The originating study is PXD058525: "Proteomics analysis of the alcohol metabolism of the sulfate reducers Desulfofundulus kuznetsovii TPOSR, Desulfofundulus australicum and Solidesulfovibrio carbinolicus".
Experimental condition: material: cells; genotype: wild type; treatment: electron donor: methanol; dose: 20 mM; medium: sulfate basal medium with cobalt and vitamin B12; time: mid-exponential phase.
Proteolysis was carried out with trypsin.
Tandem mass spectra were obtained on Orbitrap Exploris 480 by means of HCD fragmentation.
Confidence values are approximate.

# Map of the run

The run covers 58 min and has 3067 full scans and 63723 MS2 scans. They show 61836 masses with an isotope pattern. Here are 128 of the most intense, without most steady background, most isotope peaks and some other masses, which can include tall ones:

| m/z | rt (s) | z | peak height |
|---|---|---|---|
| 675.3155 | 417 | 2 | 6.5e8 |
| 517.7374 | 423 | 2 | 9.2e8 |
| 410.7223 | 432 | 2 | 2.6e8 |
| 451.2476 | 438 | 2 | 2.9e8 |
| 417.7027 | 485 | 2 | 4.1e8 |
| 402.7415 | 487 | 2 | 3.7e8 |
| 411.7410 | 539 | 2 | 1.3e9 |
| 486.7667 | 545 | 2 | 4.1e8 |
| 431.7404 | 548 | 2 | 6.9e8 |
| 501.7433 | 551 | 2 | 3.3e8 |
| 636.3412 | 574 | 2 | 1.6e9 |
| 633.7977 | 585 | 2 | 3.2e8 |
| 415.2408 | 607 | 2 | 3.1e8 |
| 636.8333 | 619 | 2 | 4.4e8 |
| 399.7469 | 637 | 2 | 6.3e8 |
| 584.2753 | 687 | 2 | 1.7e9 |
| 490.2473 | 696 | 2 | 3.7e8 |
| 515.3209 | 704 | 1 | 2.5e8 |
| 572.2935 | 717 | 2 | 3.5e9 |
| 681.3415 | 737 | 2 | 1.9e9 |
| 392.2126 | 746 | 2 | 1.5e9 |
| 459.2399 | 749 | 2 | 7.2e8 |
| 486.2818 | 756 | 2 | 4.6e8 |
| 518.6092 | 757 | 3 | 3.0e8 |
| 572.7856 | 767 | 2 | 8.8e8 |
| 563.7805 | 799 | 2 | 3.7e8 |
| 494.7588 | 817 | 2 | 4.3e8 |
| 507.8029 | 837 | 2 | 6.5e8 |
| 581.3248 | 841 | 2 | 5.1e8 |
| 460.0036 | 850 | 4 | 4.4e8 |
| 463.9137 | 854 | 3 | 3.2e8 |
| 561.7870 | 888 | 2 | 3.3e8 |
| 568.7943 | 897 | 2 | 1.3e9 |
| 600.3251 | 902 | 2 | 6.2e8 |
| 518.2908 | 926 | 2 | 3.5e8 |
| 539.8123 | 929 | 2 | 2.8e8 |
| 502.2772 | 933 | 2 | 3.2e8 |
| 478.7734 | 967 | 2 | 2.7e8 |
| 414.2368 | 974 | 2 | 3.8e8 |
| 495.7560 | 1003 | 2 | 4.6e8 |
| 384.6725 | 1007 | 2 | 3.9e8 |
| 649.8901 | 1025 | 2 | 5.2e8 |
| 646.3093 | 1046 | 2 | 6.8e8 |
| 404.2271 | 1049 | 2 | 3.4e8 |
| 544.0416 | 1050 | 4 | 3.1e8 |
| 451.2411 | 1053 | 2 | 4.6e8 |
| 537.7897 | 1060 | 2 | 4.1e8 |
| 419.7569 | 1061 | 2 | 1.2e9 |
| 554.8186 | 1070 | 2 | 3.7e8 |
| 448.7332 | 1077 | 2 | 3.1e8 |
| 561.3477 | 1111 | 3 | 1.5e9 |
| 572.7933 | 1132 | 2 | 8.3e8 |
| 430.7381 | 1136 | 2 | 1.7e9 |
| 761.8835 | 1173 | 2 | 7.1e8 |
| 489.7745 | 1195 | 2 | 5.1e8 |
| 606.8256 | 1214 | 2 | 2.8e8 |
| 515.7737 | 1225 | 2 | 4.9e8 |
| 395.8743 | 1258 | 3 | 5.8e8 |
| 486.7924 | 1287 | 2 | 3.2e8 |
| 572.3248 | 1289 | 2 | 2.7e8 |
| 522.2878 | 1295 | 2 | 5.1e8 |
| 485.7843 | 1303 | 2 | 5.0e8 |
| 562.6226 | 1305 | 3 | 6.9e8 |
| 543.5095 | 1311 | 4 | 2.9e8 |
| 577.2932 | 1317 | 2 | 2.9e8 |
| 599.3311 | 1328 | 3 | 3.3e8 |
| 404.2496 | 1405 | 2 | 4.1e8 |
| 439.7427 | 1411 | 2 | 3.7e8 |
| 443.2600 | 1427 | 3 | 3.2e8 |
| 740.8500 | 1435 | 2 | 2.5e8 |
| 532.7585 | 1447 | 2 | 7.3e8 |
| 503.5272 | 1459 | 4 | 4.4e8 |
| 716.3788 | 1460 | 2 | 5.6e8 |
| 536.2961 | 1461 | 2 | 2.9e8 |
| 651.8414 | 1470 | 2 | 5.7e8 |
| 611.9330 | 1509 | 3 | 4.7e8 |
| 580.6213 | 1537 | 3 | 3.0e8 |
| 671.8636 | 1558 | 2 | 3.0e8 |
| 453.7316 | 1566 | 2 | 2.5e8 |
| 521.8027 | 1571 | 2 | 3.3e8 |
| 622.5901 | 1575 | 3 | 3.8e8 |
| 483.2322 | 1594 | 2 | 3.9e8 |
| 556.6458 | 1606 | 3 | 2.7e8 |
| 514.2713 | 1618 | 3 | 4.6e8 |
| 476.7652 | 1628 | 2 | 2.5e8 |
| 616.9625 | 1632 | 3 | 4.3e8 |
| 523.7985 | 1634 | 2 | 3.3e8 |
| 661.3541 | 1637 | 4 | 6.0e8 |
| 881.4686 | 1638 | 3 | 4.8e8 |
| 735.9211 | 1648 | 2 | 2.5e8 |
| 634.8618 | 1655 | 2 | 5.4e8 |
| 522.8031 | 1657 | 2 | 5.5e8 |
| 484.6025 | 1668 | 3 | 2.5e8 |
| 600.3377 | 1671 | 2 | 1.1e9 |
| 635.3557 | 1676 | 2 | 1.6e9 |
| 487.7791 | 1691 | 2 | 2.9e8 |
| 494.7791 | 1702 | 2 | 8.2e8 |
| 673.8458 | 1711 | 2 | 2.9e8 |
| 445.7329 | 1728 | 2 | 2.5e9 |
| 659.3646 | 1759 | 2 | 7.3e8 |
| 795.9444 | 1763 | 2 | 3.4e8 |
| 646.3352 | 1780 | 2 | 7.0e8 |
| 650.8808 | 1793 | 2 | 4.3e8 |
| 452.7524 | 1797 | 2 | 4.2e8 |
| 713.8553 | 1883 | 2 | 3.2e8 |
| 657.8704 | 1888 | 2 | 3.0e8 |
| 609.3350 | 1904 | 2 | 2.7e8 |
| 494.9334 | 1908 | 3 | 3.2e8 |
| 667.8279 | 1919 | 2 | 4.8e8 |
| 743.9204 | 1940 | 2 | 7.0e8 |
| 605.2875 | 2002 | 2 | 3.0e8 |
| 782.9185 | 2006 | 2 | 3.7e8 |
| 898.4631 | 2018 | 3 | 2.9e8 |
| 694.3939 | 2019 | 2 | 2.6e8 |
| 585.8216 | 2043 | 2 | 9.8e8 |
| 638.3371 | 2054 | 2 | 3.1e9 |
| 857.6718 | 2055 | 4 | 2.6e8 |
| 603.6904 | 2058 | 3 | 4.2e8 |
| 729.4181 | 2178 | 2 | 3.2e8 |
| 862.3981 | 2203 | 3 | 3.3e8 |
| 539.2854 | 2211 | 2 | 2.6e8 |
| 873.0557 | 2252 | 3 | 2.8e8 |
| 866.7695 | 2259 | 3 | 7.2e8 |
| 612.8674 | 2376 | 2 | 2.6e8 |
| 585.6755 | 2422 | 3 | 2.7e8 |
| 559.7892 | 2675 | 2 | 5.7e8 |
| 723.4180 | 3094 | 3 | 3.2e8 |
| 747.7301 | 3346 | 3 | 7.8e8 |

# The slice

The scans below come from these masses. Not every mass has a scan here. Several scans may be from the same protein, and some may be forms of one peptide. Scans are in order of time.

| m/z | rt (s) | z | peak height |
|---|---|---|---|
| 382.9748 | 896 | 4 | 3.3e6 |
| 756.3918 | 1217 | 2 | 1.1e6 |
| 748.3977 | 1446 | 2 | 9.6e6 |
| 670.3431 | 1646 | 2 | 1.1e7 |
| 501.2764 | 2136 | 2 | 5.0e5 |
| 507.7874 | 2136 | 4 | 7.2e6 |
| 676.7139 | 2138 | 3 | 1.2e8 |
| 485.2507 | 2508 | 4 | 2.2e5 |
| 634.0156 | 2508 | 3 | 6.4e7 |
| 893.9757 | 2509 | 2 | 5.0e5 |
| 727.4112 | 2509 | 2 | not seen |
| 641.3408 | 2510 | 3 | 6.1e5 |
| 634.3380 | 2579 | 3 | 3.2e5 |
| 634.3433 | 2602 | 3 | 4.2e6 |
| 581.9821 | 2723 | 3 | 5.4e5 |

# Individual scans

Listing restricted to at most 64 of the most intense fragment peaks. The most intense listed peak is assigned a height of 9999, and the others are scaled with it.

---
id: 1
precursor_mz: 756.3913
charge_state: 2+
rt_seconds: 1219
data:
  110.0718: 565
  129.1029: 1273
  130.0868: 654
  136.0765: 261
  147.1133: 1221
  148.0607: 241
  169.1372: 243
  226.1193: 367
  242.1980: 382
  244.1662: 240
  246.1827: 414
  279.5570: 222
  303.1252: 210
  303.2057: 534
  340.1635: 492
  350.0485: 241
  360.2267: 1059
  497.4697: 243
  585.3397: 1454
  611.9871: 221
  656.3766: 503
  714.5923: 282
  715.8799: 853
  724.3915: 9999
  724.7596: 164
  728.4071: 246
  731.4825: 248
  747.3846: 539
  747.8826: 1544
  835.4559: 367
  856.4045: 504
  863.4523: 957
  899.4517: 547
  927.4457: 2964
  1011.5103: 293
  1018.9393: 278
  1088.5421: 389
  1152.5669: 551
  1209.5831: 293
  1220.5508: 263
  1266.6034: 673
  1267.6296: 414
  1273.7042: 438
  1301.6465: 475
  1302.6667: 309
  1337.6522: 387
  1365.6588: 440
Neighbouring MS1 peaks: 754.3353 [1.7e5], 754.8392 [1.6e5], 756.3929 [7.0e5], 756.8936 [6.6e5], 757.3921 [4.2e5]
Sequence: RIM(ox)EYFAPQGGVK
Confidence in the match: very strong
Close rivals: -
Peak identities:
129.10	y1-H2O
130.09	y1-NH3
136.08	imm(Y)
147.11	y1
226.12	internal PQ
242.20	a2
246.18	y2
303.21	y3
340.16	internal PQGG
360.23	y4
585.34	y6
656.38	y7
724.39	precursor-CH4SO++
747.38	precursor-H2O++
747.88	precursor-NH3++
856.40	b6
863.45	b7-CH4SO
899.45	a7
927.45	b7
1152.57	b9
1209.58	b10
1266.60	b11
1337.65	y12-H2O
1365.66	b12

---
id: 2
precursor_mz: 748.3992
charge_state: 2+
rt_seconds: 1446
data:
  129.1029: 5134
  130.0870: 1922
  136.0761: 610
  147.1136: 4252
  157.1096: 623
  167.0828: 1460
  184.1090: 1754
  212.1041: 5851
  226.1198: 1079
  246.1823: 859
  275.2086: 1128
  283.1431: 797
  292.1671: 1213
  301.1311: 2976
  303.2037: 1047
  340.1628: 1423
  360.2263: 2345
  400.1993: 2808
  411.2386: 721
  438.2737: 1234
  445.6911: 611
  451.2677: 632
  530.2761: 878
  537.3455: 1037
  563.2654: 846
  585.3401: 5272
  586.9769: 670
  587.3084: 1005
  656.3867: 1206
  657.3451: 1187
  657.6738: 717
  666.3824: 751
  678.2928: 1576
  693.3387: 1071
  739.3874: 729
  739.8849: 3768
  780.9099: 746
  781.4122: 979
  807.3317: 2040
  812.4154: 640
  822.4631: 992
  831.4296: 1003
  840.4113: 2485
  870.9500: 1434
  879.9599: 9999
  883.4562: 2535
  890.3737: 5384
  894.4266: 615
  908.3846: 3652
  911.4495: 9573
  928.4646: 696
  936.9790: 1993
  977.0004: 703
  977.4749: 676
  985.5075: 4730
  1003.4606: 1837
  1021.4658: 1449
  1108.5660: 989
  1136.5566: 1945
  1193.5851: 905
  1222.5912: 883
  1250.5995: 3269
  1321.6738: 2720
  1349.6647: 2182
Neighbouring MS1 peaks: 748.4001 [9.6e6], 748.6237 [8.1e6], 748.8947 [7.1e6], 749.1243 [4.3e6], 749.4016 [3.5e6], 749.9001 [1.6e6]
Relative to scan 1, this peptide measures about 15.98 Da lighter. The peaks in common include that scan's y1, y2, y3, y4 and y6. Shifted by that mass: that scan's b6 to 840.41, b7 to 911.45, b10 to 1193.59, b11 to 1250.60, b12 to 1349.66.
Sequence: RIMEYFAPQGGVK
Confidence in the match: very strong
Close rivals: -
Peak identities:
129.10	y1-H2O
130.09	y1-NH3
136.08	imm(Y)
147.11	y1
246.18	y2
283.14	internal PQG
303.20	y3
340.16	internal PQGG
360.23	y4
530.28	b4
585.34	y6
693.34	b5
739.39	precursor-H2O++
739.88	precursor-NH3++
812.42	a6
840.41	b6
883.46	a7
894.43	b7-NH3
911.45	b7
1108.57	a9
1136.56	b9
1193.59	b10
1250.60	b11
1321.67	y12-H2O
1349.66	b12

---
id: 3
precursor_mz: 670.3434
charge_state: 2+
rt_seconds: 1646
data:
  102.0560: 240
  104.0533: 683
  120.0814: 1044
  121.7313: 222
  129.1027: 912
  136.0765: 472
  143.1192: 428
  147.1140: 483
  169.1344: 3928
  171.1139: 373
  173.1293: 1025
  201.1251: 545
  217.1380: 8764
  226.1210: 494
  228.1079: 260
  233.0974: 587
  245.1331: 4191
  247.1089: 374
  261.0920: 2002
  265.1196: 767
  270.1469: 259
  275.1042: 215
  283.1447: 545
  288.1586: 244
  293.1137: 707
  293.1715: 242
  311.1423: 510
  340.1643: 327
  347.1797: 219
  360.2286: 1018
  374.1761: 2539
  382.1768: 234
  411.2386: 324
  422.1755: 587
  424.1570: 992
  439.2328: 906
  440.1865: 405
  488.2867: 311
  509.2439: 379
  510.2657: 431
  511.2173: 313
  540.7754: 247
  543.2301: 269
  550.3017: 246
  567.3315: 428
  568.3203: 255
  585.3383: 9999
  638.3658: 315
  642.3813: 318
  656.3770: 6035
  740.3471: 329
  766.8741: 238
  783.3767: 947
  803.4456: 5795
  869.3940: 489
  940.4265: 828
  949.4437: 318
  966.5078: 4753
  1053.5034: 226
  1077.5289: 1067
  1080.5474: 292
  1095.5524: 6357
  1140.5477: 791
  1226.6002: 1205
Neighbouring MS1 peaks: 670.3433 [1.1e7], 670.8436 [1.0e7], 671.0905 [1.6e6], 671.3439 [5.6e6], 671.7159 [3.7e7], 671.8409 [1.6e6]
Against scan 2, the neutral mass is about 156.11 Da lighter. The peaks in common include that scan's y1, y4 and y6.
Sequence: IMEYFAPQGGVK
Confidence in the match: very strong
Close rivals: -
Peak identities:
102.06	imm(E)
104.05	imm(M)
120.08	imm(F)
129.10	y1-H2O
136.08	imm(Y)
147.11	y1
217.14	a2
226.12	internal PQ
233.10	internal ME-CO
245.13	b2
261.09	internal ME
265.12	internal EY-CO
275.10	internal EY-H2O
283.14	internal YF-CO
293.11	internal EY
293.17	y6++
311.14	internal YF
340.16	internal PQGG
360.23	y4
374.18	b3
382.18	internal YFA
422.18	internal EYF-H2O
424.16	internal MEY
439.23	internal PQGGV
440.19	internal EYF
488.29	y5
585.34	y6
656.38	y7
803.45	y8
966.51	y9
1095.55	y10
1226.60	y11

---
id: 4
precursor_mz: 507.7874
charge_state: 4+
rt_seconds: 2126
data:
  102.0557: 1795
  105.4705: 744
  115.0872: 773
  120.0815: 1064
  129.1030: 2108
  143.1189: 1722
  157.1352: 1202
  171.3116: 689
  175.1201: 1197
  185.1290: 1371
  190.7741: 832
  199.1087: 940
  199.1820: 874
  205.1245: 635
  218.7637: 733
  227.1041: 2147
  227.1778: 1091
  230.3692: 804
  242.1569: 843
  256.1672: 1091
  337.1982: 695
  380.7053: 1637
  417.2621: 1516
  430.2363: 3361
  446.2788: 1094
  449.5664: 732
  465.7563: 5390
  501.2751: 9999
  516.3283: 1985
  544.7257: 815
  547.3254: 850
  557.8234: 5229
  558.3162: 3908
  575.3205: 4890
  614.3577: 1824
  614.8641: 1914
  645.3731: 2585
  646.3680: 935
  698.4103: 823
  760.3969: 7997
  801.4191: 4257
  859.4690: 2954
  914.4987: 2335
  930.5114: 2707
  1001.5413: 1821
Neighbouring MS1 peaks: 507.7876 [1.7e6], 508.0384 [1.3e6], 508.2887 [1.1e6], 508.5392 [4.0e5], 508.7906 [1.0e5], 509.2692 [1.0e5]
Sequence: KIGFEPELLAAVDEVNKR
Confidence in the match: very strong
Close rivals: -
Peak identities:
102.06	imm(E)
120.08	imm(F)
157.14	internal LA-CO
175.12	y1
185.13	internal LA
199.11	internal EP-CO
199.18	internal LL-CO
227.10	internal EP
227.18	internal LL
256.17	internal LAA
380.71	y6++
417.26	y3
430.24	y7++
446.28	b4
465.76	y8++
501.28	y9++
516.33	y4
547.33	a5
557.82	y10++
575.32	b5
614.36	y11++
614.86	y11++ M+1
645.37	y5
760.40	y6
801.42	b7
859.47	y7
914.50	b8
930.51	y8
1001.54	y9

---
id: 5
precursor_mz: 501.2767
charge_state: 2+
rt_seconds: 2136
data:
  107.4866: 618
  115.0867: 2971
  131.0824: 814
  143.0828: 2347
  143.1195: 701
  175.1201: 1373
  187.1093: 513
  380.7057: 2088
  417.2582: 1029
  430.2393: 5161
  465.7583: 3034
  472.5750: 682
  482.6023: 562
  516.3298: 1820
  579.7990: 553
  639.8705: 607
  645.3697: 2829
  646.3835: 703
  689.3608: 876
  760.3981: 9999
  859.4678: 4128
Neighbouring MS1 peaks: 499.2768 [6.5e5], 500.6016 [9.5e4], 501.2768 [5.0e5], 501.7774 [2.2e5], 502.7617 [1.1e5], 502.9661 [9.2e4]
Relative to scan 4, this peptide measures about 1026.58 Da lighter. The two peak together, so the shorter may have broken off the longer in the ion source. Shared peaks include that scan's y3, y4, y5, y6, y6++, y7, y7++ and y8++.
Sequence: AAVDEVNKR
Confidence in the match: very strong
Close rivals: -
Peak identities:
115.09	a2
143.08	b2
175.12	y1
380.71	y6++
417.26	y3
430.24	y7++
465.76	y8++
516.33	y4
645.37	y5
760.40	y6
859.47	y7

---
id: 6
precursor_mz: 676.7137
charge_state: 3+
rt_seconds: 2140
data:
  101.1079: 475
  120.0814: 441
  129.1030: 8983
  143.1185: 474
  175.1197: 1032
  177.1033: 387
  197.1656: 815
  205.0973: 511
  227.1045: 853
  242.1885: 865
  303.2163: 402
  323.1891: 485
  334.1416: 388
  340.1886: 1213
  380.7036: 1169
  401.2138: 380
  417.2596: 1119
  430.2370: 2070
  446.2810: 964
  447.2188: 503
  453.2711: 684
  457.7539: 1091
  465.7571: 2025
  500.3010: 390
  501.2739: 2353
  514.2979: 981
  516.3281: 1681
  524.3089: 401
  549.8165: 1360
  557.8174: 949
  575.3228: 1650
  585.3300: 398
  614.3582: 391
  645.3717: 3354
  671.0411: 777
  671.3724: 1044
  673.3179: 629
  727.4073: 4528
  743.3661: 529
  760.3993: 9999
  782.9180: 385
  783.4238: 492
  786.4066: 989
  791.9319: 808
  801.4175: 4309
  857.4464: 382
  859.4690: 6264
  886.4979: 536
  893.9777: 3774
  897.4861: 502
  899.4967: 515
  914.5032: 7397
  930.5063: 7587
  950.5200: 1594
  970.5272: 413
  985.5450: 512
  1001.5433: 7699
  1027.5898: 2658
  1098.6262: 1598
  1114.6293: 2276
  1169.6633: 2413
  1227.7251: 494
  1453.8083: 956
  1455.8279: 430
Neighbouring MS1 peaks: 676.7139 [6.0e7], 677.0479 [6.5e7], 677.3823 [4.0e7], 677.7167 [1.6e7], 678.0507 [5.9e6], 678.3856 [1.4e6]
The same neutral mass as scan 4, in a different charge state and at about the same time. The peaks in common include that scan's y7, y7++, y8, y8++, y9, y9++, y10++ and y11++.
Sequence: KIGFEPELLAAVDEVNKR
Confidence in the match: very strong
Close rivals: -
Peak identities:
101.11	a1
120.08	imm(F)
175.12	y1
177.10	internal GF-CO
205.10	internal GF
227.10	internal EP
242.19	b2
303.22	y2
323.19	y5++
334.14	internal GFE
340.19	internal PEL
380.70	y6++
401.21	b7++
417.26	y3
430.24	y7++
446.28	b4
453.27	internal PELL
457.75	b8++
465.76	y8++
501.27	y9++
514.30	b9++
516.33	y4
524.31	internal PELLA
549.82	b10++
557.82	y10++
575.32	b5
585.33	b11++
614.36	y11++
645.37	y5
671.04	precursor-NH3+++
671.37	precursor-NH3+++ M+1
727.41	y13++
743.37	y6-NH3
760.40	y6
782.92	y14-H2O++
783.42	y14-NH3++
791.93	y14++
801.42	b7
859.47	y7
893.98	y16++
914.50	b8
930.51	y8
950.52	y17++
1001.54	y9
1027.59	b9
1098.63	b10
1114.63	y10
1169.66	b11
1453.81	y13

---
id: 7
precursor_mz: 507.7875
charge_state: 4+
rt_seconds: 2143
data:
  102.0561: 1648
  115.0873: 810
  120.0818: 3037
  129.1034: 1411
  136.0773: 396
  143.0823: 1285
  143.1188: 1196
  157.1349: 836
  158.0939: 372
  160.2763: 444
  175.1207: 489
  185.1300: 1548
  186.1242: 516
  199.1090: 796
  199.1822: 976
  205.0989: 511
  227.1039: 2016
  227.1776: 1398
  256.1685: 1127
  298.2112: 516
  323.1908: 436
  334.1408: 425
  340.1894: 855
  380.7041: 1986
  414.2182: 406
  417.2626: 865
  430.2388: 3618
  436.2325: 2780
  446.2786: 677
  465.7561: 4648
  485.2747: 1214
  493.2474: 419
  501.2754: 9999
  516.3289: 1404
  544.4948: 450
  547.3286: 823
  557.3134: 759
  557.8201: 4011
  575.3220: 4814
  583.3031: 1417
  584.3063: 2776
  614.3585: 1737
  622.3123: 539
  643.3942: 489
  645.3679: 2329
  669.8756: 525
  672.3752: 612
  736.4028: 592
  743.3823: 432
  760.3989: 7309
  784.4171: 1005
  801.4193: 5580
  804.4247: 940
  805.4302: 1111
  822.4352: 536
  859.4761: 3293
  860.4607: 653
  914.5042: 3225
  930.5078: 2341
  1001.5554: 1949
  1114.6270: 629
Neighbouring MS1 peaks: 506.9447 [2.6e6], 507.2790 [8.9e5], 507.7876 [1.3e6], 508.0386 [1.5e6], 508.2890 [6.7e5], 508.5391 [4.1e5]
The same precursor as scan 4 and at about the same time. Recurring here: that scan's y6++, y7, y7++, y8, y8++, y9++, y10++ and y11++.
Sequence: KIGFEPELLAAVDEVNKR
Confidence in the match: very strong
Close rivals: -
Peak identities:
102.06	imm(E)
115.09	internal AA-CO
120.08	imm(F)
143.08	internal AA
157.13	internal LA-CO
158.09	y1-NH3
175.12	y1
185.13	internal LA
199.11	internal EP-CO
199.18	internal LL-CO
205.10	internal GF
227.10	internal EP
227.18	internal LL
256.17	internal LAA
323.19	y5++
334.14	internal GFE
340.19	internal PEL
380.70	y6++
417.26	y3
430.24	y7++
446.28	b4
465.76	y8++
485.27	y13+++
501.28	y9++
516.33	y4
547.33	a5
557.31	b5-H2O
557.82	y10++
575.32	b5
614.36	y11++
645.37	y5
669.88	y12-H2O++
672.38	b6
760.40	y6
801.42	b7
859.48	y7
914.50	b8
930.51	y8
1114.63	y10

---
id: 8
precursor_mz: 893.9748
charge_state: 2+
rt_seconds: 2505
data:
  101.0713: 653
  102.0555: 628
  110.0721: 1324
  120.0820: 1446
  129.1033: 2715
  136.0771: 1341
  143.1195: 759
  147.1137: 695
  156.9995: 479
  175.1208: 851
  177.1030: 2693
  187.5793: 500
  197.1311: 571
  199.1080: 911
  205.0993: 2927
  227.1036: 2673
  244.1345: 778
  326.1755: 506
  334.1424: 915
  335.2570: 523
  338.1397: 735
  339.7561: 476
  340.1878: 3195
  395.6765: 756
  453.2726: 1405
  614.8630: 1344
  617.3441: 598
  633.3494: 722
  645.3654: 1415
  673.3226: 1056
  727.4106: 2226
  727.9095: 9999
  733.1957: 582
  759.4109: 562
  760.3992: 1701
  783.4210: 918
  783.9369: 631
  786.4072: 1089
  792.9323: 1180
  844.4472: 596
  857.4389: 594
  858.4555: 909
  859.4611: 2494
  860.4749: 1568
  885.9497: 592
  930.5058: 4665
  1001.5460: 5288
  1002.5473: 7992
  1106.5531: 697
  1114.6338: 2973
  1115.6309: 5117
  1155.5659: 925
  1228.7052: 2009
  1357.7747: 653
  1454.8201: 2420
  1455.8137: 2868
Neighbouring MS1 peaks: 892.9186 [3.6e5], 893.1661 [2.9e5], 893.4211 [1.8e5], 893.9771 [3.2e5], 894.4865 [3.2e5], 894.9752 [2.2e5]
Compared with scan 6, the neutral mass is about 241.18 Da lighter. The peaks in common include scan 6's y1, y5, y6, y7, y8, y9, y10 and y13++. Moved by the same mass: that scan's b4 to 205.10 (b2 here), b5 to 334.14 (b3 here), b8 to 673.32 (b6 here), b9 to 786.41 (b7 here), b10 to 857.44 (b8 here).
Sequence: GFEPELLAAVDEVNKR
Confidence in the match: very strong
Close rivals: -
Peak identities:
102.06	imm(E)
120.08	imm(F)
175.12	y1
177.10	a2
205.10	b2
334.14	b3
340.19	internal PEL
453.27	internal PELL
645.37	y5
673.32	b6
727.41	y13++
760.40	y6
783.42	y14-NH3++
786.41	b7
857.44	b8
859.46	y7
930.51	y8
1001.55	y9
1114.63	y10

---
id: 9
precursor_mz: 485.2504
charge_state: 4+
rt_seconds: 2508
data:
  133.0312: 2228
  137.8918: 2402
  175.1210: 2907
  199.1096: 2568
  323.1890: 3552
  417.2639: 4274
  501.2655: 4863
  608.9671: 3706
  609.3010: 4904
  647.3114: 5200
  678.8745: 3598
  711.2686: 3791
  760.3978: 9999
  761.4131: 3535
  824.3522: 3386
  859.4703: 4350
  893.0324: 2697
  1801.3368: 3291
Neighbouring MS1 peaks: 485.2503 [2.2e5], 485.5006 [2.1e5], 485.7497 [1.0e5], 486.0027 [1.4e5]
Against scan 6, the neutral mass is about 90.15 Da lighter. Recurring here: that scan's y1, y3, y5++, y6, y7 and y9++. Shifted by that mass: that scan's b7 to 711.27 (b6 here), b8 to 824.35 (b7 here).
Sequence: IGFEPELLAAVDEVNKR + a calcium ion in place of two protons (+37.947 Da) (site open)
Confidence in the match: strong
Close rivals: -
Peak identities:
175.12	y1
323.19	y5++
417.26	y3
501.27	y9++
608.97	y16+++
609.30	y16+++ M+1
678.87	y12++
711.27	b6
760.40	y6
824.35	b7
859.47	y7

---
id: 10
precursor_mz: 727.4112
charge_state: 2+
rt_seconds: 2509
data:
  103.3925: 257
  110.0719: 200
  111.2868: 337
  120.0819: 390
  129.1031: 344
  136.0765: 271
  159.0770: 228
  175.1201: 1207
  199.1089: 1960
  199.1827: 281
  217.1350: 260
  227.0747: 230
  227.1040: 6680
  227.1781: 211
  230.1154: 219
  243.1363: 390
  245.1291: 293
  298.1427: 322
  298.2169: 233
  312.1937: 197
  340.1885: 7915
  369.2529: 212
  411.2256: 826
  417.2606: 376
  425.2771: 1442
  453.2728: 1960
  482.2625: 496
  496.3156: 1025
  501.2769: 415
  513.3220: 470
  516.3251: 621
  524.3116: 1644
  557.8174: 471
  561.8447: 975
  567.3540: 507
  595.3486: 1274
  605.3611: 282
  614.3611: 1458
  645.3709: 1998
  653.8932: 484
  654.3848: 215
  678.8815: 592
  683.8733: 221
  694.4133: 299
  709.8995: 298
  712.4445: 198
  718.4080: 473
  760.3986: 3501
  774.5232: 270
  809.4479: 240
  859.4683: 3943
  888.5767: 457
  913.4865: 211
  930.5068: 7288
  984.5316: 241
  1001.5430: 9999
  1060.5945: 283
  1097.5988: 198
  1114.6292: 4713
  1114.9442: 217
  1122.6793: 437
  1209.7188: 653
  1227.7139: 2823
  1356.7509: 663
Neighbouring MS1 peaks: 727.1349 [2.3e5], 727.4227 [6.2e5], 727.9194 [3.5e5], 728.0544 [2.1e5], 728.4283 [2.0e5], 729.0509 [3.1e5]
Against scan 8, the neutral mass is about 333.13 Da lighter. Recurring here: scan 8's y1, y5, y6, y7, y8, y9 and y10. Shifted by that mass: that scan's b6 to 340.19 (b3 here), b7 to 453.27 (b4 here), b8 to 524.31 (b5 here).
Sequence: PELLAAVDEVNKR
Confidence in the match: very strong
Close rivals: -
Peak identities:
175.12	y1
199.11	a2
199.18	internal LL-CO
227.10	b2
227.18	internal LL
243.14	internal EL
298.22	internal LLA
312.19	a3
340.19	b3
369.25	internal LLAA
417.26	y3
425.28	a4
453.27	b4
496.32	a5
501.28	y9++
516.33	y4
524.31	b5
557.82	y10++
567.35	a6
595.35	b6
614.36	y11++
645.37	y5
678.88	y12++
694.41	b7
718.41	precursor-H2O++
760.40	y6
809.45	b8
859.47	y7
913.49	y8-NH3
930.51	y8
1001.54	y9
1097.60	y10-NH3
1114.63	y10
1227.71	y11
1356.75	y12

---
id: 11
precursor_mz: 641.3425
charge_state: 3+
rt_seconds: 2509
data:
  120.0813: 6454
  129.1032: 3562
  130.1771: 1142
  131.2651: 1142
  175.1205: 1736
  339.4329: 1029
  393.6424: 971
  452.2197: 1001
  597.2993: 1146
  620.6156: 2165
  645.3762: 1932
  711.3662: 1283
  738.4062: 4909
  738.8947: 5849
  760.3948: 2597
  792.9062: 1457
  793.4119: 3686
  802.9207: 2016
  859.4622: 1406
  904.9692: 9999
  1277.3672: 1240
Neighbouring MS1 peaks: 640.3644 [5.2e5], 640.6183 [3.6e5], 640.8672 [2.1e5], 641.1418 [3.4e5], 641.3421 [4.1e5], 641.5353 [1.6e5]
Sequence: IGFEPELLAAVDEVNKR and a sodium ion in place of a proton (+21.982 Da), position not fixed by the fragments
Confidence in the match: weak
Close rivals: -
Peak identities:
120.08	imm(F)
175.12	y1
645.38	y5
738.41	y13++
760.39	y6
802.92	y14++
859.46	y7
904.97	y16++

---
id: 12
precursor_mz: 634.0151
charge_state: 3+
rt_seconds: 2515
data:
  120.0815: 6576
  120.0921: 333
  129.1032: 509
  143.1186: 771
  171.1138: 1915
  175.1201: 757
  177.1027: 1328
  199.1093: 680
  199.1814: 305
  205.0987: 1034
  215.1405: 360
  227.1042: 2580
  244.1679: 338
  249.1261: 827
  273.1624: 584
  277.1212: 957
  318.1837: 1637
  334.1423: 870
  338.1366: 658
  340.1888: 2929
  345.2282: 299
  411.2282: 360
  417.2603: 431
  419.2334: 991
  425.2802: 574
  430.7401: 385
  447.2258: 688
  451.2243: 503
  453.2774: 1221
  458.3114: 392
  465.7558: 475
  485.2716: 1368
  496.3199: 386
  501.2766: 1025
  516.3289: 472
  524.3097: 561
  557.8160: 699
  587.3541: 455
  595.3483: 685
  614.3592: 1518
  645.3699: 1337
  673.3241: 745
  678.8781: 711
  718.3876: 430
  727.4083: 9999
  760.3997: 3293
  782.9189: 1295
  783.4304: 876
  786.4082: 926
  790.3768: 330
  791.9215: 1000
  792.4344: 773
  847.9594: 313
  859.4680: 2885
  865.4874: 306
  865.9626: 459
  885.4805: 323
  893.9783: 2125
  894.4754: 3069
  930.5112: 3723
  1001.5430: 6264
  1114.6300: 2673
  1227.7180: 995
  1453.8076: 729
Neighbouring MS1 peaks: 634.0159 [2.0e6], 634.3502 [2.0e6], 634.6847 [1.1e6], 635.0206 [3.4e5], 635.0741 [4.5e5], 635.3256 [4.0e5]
Relative to scan 9, this peptide measures about 37.95 Da lighter. Recurring here: that scan's y1, y3, y6, y7, y9++ and y12++. Moved by the same mass: that scan's b6 to 673.32, b7 to 786.41.
Sequence: IGFEPELLAAVDEVNKR
Confidence in the match: very strong
Close rivals: -
Peak identities:
120.08	imm(F)
143.12	a2
171.11	b2
175.12	y1
177.10	internal GF-CO
199.11	internal EP-CO
205.10	internal GF
227.10	internal EP
249.13	internal FE-CO
277.12	internal FE
318.18	b3
334.14	internal GFE
340.19	internal PEL
417.26	y3
419.23	a4
447.23	b4
465.76	y8++
501.28	y9++
516.33	y4
524.31	internal PELLA
557.82	y10++
595.35	internal PELLAA
614.36	y11++
645.37	y5
673.32	b6
678.88	y12++
727.41	y13++
760.40	y6
782.92	y14-H2O++
786.41	b7
791.92	y14++
859.47	y7
893.98	y16++
894.48	y16++ M+1
930.51	y8
1001.54	y9
1114.63	y10
1227.72	y11
1453.81	y13

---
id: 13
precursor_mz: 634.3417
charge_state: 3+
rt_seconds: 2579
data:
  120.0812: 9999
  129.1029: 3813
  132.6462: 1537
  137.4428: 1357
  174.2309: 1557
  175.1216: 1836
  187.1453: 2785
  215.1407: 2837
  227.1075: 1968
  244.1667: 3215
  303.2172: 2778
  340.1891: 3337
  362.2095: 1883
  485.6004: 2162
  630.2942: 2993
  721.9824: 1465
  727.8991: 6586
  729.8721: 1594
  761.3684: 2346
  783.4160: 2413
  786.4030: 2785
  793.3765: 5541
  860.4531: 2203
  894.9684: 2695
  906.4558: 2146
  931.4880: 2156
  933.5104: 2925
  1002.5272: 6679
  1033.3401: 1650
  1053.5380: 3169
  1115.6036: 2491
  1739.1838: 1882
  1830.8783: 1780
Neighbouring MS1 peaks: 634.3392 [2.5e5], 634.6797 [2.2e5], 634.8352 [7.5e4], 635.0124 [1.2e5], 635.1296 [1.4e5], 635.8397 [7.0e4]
Relative to scan 12, this peptide measures about 0.98 Da heavier. The peaks in common include scan 12's b7 and y1. Shifted by that mass: scan 12's y6 to 761.37, y7 to 860.45, y8 to 931.49, y9 to 1002.53, y10 to 1115.60.
Sequence: IGFEPELLAAVDEVN(deam)KR
Confidence in the match: strong
Close rivals: -
Peak identities:
120.08	imm(F)
175.12	y1
303.22	y2
340.19	internal PEL
727.90	y13++
761.37	y6
783.42	y14-H2O++
786.40	b7
860.45	y7
931.49	y8
1002.53	y9
1115.60	y10

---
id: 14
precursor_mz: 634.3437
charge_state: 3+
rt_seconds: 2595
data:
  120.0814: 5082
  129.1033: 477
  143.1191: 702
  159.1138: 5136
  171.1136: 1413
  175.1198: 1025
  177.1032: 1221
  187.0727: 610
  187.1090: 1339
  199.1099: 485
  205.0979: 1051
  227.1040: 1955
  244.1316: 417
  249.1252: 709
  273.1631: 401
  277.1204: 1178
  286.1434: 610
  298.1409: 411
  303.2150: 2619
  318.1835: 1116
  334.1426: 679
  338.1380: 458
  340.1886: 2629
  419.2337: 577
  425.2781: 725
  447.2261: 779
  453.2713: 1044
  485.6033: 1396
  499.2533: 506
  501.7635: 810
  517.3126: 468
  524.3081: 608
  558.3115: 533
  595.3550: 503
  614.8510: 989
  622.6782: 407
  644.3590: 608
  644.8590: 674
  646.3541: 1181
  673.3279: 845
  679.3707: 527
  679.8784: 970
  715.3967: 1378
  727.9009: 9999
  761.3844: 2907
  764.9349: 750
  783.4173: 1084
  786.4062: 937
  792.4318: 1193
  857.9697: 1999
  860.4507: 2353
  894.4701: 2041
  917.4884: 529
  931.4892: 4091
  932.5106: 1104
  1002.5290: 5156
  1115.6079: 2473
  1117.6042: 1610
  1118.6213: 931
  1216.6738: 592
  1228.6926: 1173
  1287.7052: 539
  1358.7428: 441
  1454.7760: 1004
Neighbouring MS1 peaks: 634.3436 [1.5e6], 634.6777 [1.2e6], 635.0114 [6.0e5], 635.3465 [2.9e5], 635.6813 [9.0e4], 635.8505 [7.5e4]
Same precursor as scan 13 and at about the same time. Shared peaks include that scan's y1, y2, y6, y7, y8, y9, y10 and y13++.
Sequence: IGFEPELLAAVDEVN(deam)KR
Confidence in the match: very strong
Close rivals: -
Peak identities:
120.08	imm(F)
143.12	a2
171.11	b2
175.12	y1
177.10	internal GF-CO
199.11	internal EP-CO
205.10	internal GF
227.10	internal EP
244.13	internal N(deam)K
249.13	internal FE-CO
277.12	internal FE
286.14	internal AVD
303.22	y2
318.18	b3
334.14	internal GFE
340.19	internal PEL
419.23	a4
447.23	b4
453.27	internal PELL
501.76	y9++
517.31	y4
524.31	internal PELLA
558.31	y10++
614.85	y11++
646.35	y5
673.33	b6
679.37	y12++
727.90	y13++
761.38	y6
783.42	y14-H2O++
786.41	b7
792.43	y14++
860.45	y7
894.47	y16++
931.49	y8
1002.53	y9
1115.61	y10
1228.69	y11
1454.78	y13

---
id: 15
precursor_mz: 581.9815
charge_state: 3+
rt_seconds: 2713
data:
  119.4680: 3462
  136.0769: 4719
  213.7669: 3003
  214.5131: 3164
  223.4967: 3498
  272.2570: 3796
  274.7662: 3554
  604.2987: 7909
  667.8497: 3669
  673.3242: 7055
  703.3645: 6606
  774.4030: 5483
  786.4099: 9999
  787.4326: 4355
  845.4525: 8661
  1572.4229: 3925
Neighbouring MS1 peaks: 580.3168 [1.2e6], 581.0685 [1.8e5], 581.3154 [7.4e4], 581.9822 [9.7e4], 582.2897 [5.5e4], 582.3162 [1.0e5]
Relative to scan 12, the neutral mass is about 156.10 Da lighter. Shared peaks include scan 12's b6 and b7. Shifted by that mass: that scan's y6 to 604.30 (y5 here), y7 to 703.36 (y6 here), y8 to 774.40 (y7 here), y9 to 845.45 (y8 here).
Sequence: IGFEPELLAAVDEVNK
Confidence in the match: strong
Close rivals: -
Peak identities:
604.30	y5
673.32	b6
703.36	y6
774.40	y7
786.41	b7
845.45	y8

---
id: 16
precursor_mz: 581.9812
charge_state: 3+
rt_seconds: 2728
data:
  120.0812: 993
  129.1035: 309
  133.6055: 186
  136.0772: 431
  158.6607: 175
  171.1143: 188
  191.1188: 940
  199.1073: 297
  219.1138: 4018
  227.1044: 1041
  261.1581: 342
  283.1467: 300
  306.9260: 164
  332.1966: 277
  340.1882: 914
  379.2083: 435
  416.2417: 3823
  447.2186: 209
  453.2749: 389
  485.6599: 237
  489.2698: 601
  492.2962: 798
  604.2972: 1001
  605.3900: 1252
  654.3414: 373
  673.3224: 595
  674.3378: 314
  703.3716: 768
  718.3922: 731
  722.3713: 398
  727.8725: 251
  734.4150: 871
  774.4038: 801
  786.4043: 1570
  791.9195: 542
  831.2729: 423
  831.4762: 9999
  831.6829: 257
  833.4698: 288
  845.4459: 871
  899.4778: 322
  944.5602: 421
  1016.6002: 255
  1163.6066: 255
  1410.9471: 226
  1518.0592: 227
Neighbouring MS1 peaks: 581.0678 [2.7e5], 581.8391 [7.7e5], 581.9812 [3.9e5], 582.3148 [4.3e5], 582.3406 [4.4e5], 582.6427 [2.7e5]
The same precursor as scan 15 and at about the same time. Shared peaks include scan 15's b6, b7, y5, y6, y7 and y8.
Sequence: IGFEPELLAAVDEVNK
Confidence in the match: very strong
Close rivals: -
Peak identities:
120.08	imm(F)
129.10	y1-H2O
171.11	b2
261.16	y2
340.19	internal PEL
447.22	b4
453.27	internal PELL
489.27	y4
604.30	y5
673.32	b6
703.37	y6
774.40	y7
786.40	b7
845.45	y8
899.48	b8

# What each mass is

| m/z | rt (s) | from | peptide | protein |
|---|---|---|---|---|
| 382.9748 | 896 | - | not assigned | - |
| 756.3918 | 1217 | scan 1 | RIM(ox)EYFAPQGGVK | UDP-glucose 6-dehydrogenase (A0A4P6I2H5) |
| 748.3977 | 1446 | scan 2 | RIMEYFAPQGGVK | UDP-glucose 6-dehydrogenase (A0A4P6I2H5) |
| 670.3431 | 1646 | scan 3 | IMEYFAPQGGVK | UDP-glucose 6-dehydrogenase (A0A4P6I2H5) |
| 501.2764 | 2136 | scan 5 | AAVDEVNKR | UDP-glucose 6-dehydrogenase (A0A4P6I2H5) |
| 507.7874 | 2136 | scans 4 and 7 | KIGFEPELLAAVDEVNKR | UDP-glucose 6-dehydrogenase (A0A4P6I2H5) |
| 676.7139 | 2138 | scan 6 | KIGFEPELLAAVDEVNKR | UDP-glucose 6-dehydrogenase (A0A4P6I2H5) |
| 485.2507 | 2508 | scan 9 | IGFEPELLAAVDEVNKR, carrying a calcium ion in place of two protons (+37.947 Da) at an undetermined site | UDP-glucose 6-dehydrogenase (A0A4P6I2H5) |
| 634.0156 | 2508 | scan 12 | IGFEPELLAAVDEVNKR | UDP-glucose 6-dehydrogenase (A0A4P6I2H5) |
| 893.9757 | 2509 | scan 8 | GFEPELLAAVDEVNKR | UDP-glucose 6-dehydrogenase (A0A4P6I2H5) |
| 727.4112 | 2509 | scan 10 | PELLAAVDEVNKR | UDP-glucose 6-dehydrogenase (A0A4P6I2H5) |
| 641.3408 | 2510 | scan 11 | IGFEPELLAAVDEVNKR with a sodium ion in place of a proton (+21.982 Da) (unlocalised) (only a guess) | UDP-glucose 6-dehydrogenase (A0A4P6I2H5), if the peptide is right |
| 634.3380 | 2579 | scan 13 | IGFEPELLAAVDEVN(deam)KR | UDP-glucose 6-dehydrogenase (A0A4P6I2H5) |
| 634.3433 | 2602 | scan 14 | IGFEPELLAAVDEVN(deam)KR | UDP-glucose 6-dehydrogenase (A0A4P6I2H5) |
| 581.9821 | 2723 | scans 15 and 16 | IGFEPELLAAVDEVNK | UDP-glucose 6-dehydrogenase (A0A4P6I2H5) |

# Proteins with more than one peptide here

- Scans 1, 2, 3, 4, 5, 6, 7, 8, 9, 10, 12, 13, 14, 15 and 16: 8 peptides of UDP-glucose 6-dehydrogenase (C3Y92_12650, A0A4P6I2H5, Solidesulfovibrio carbinolicus). These scans cover residues 280-297 and 305-317 of its 446 residues. Scan 11 may belong here too.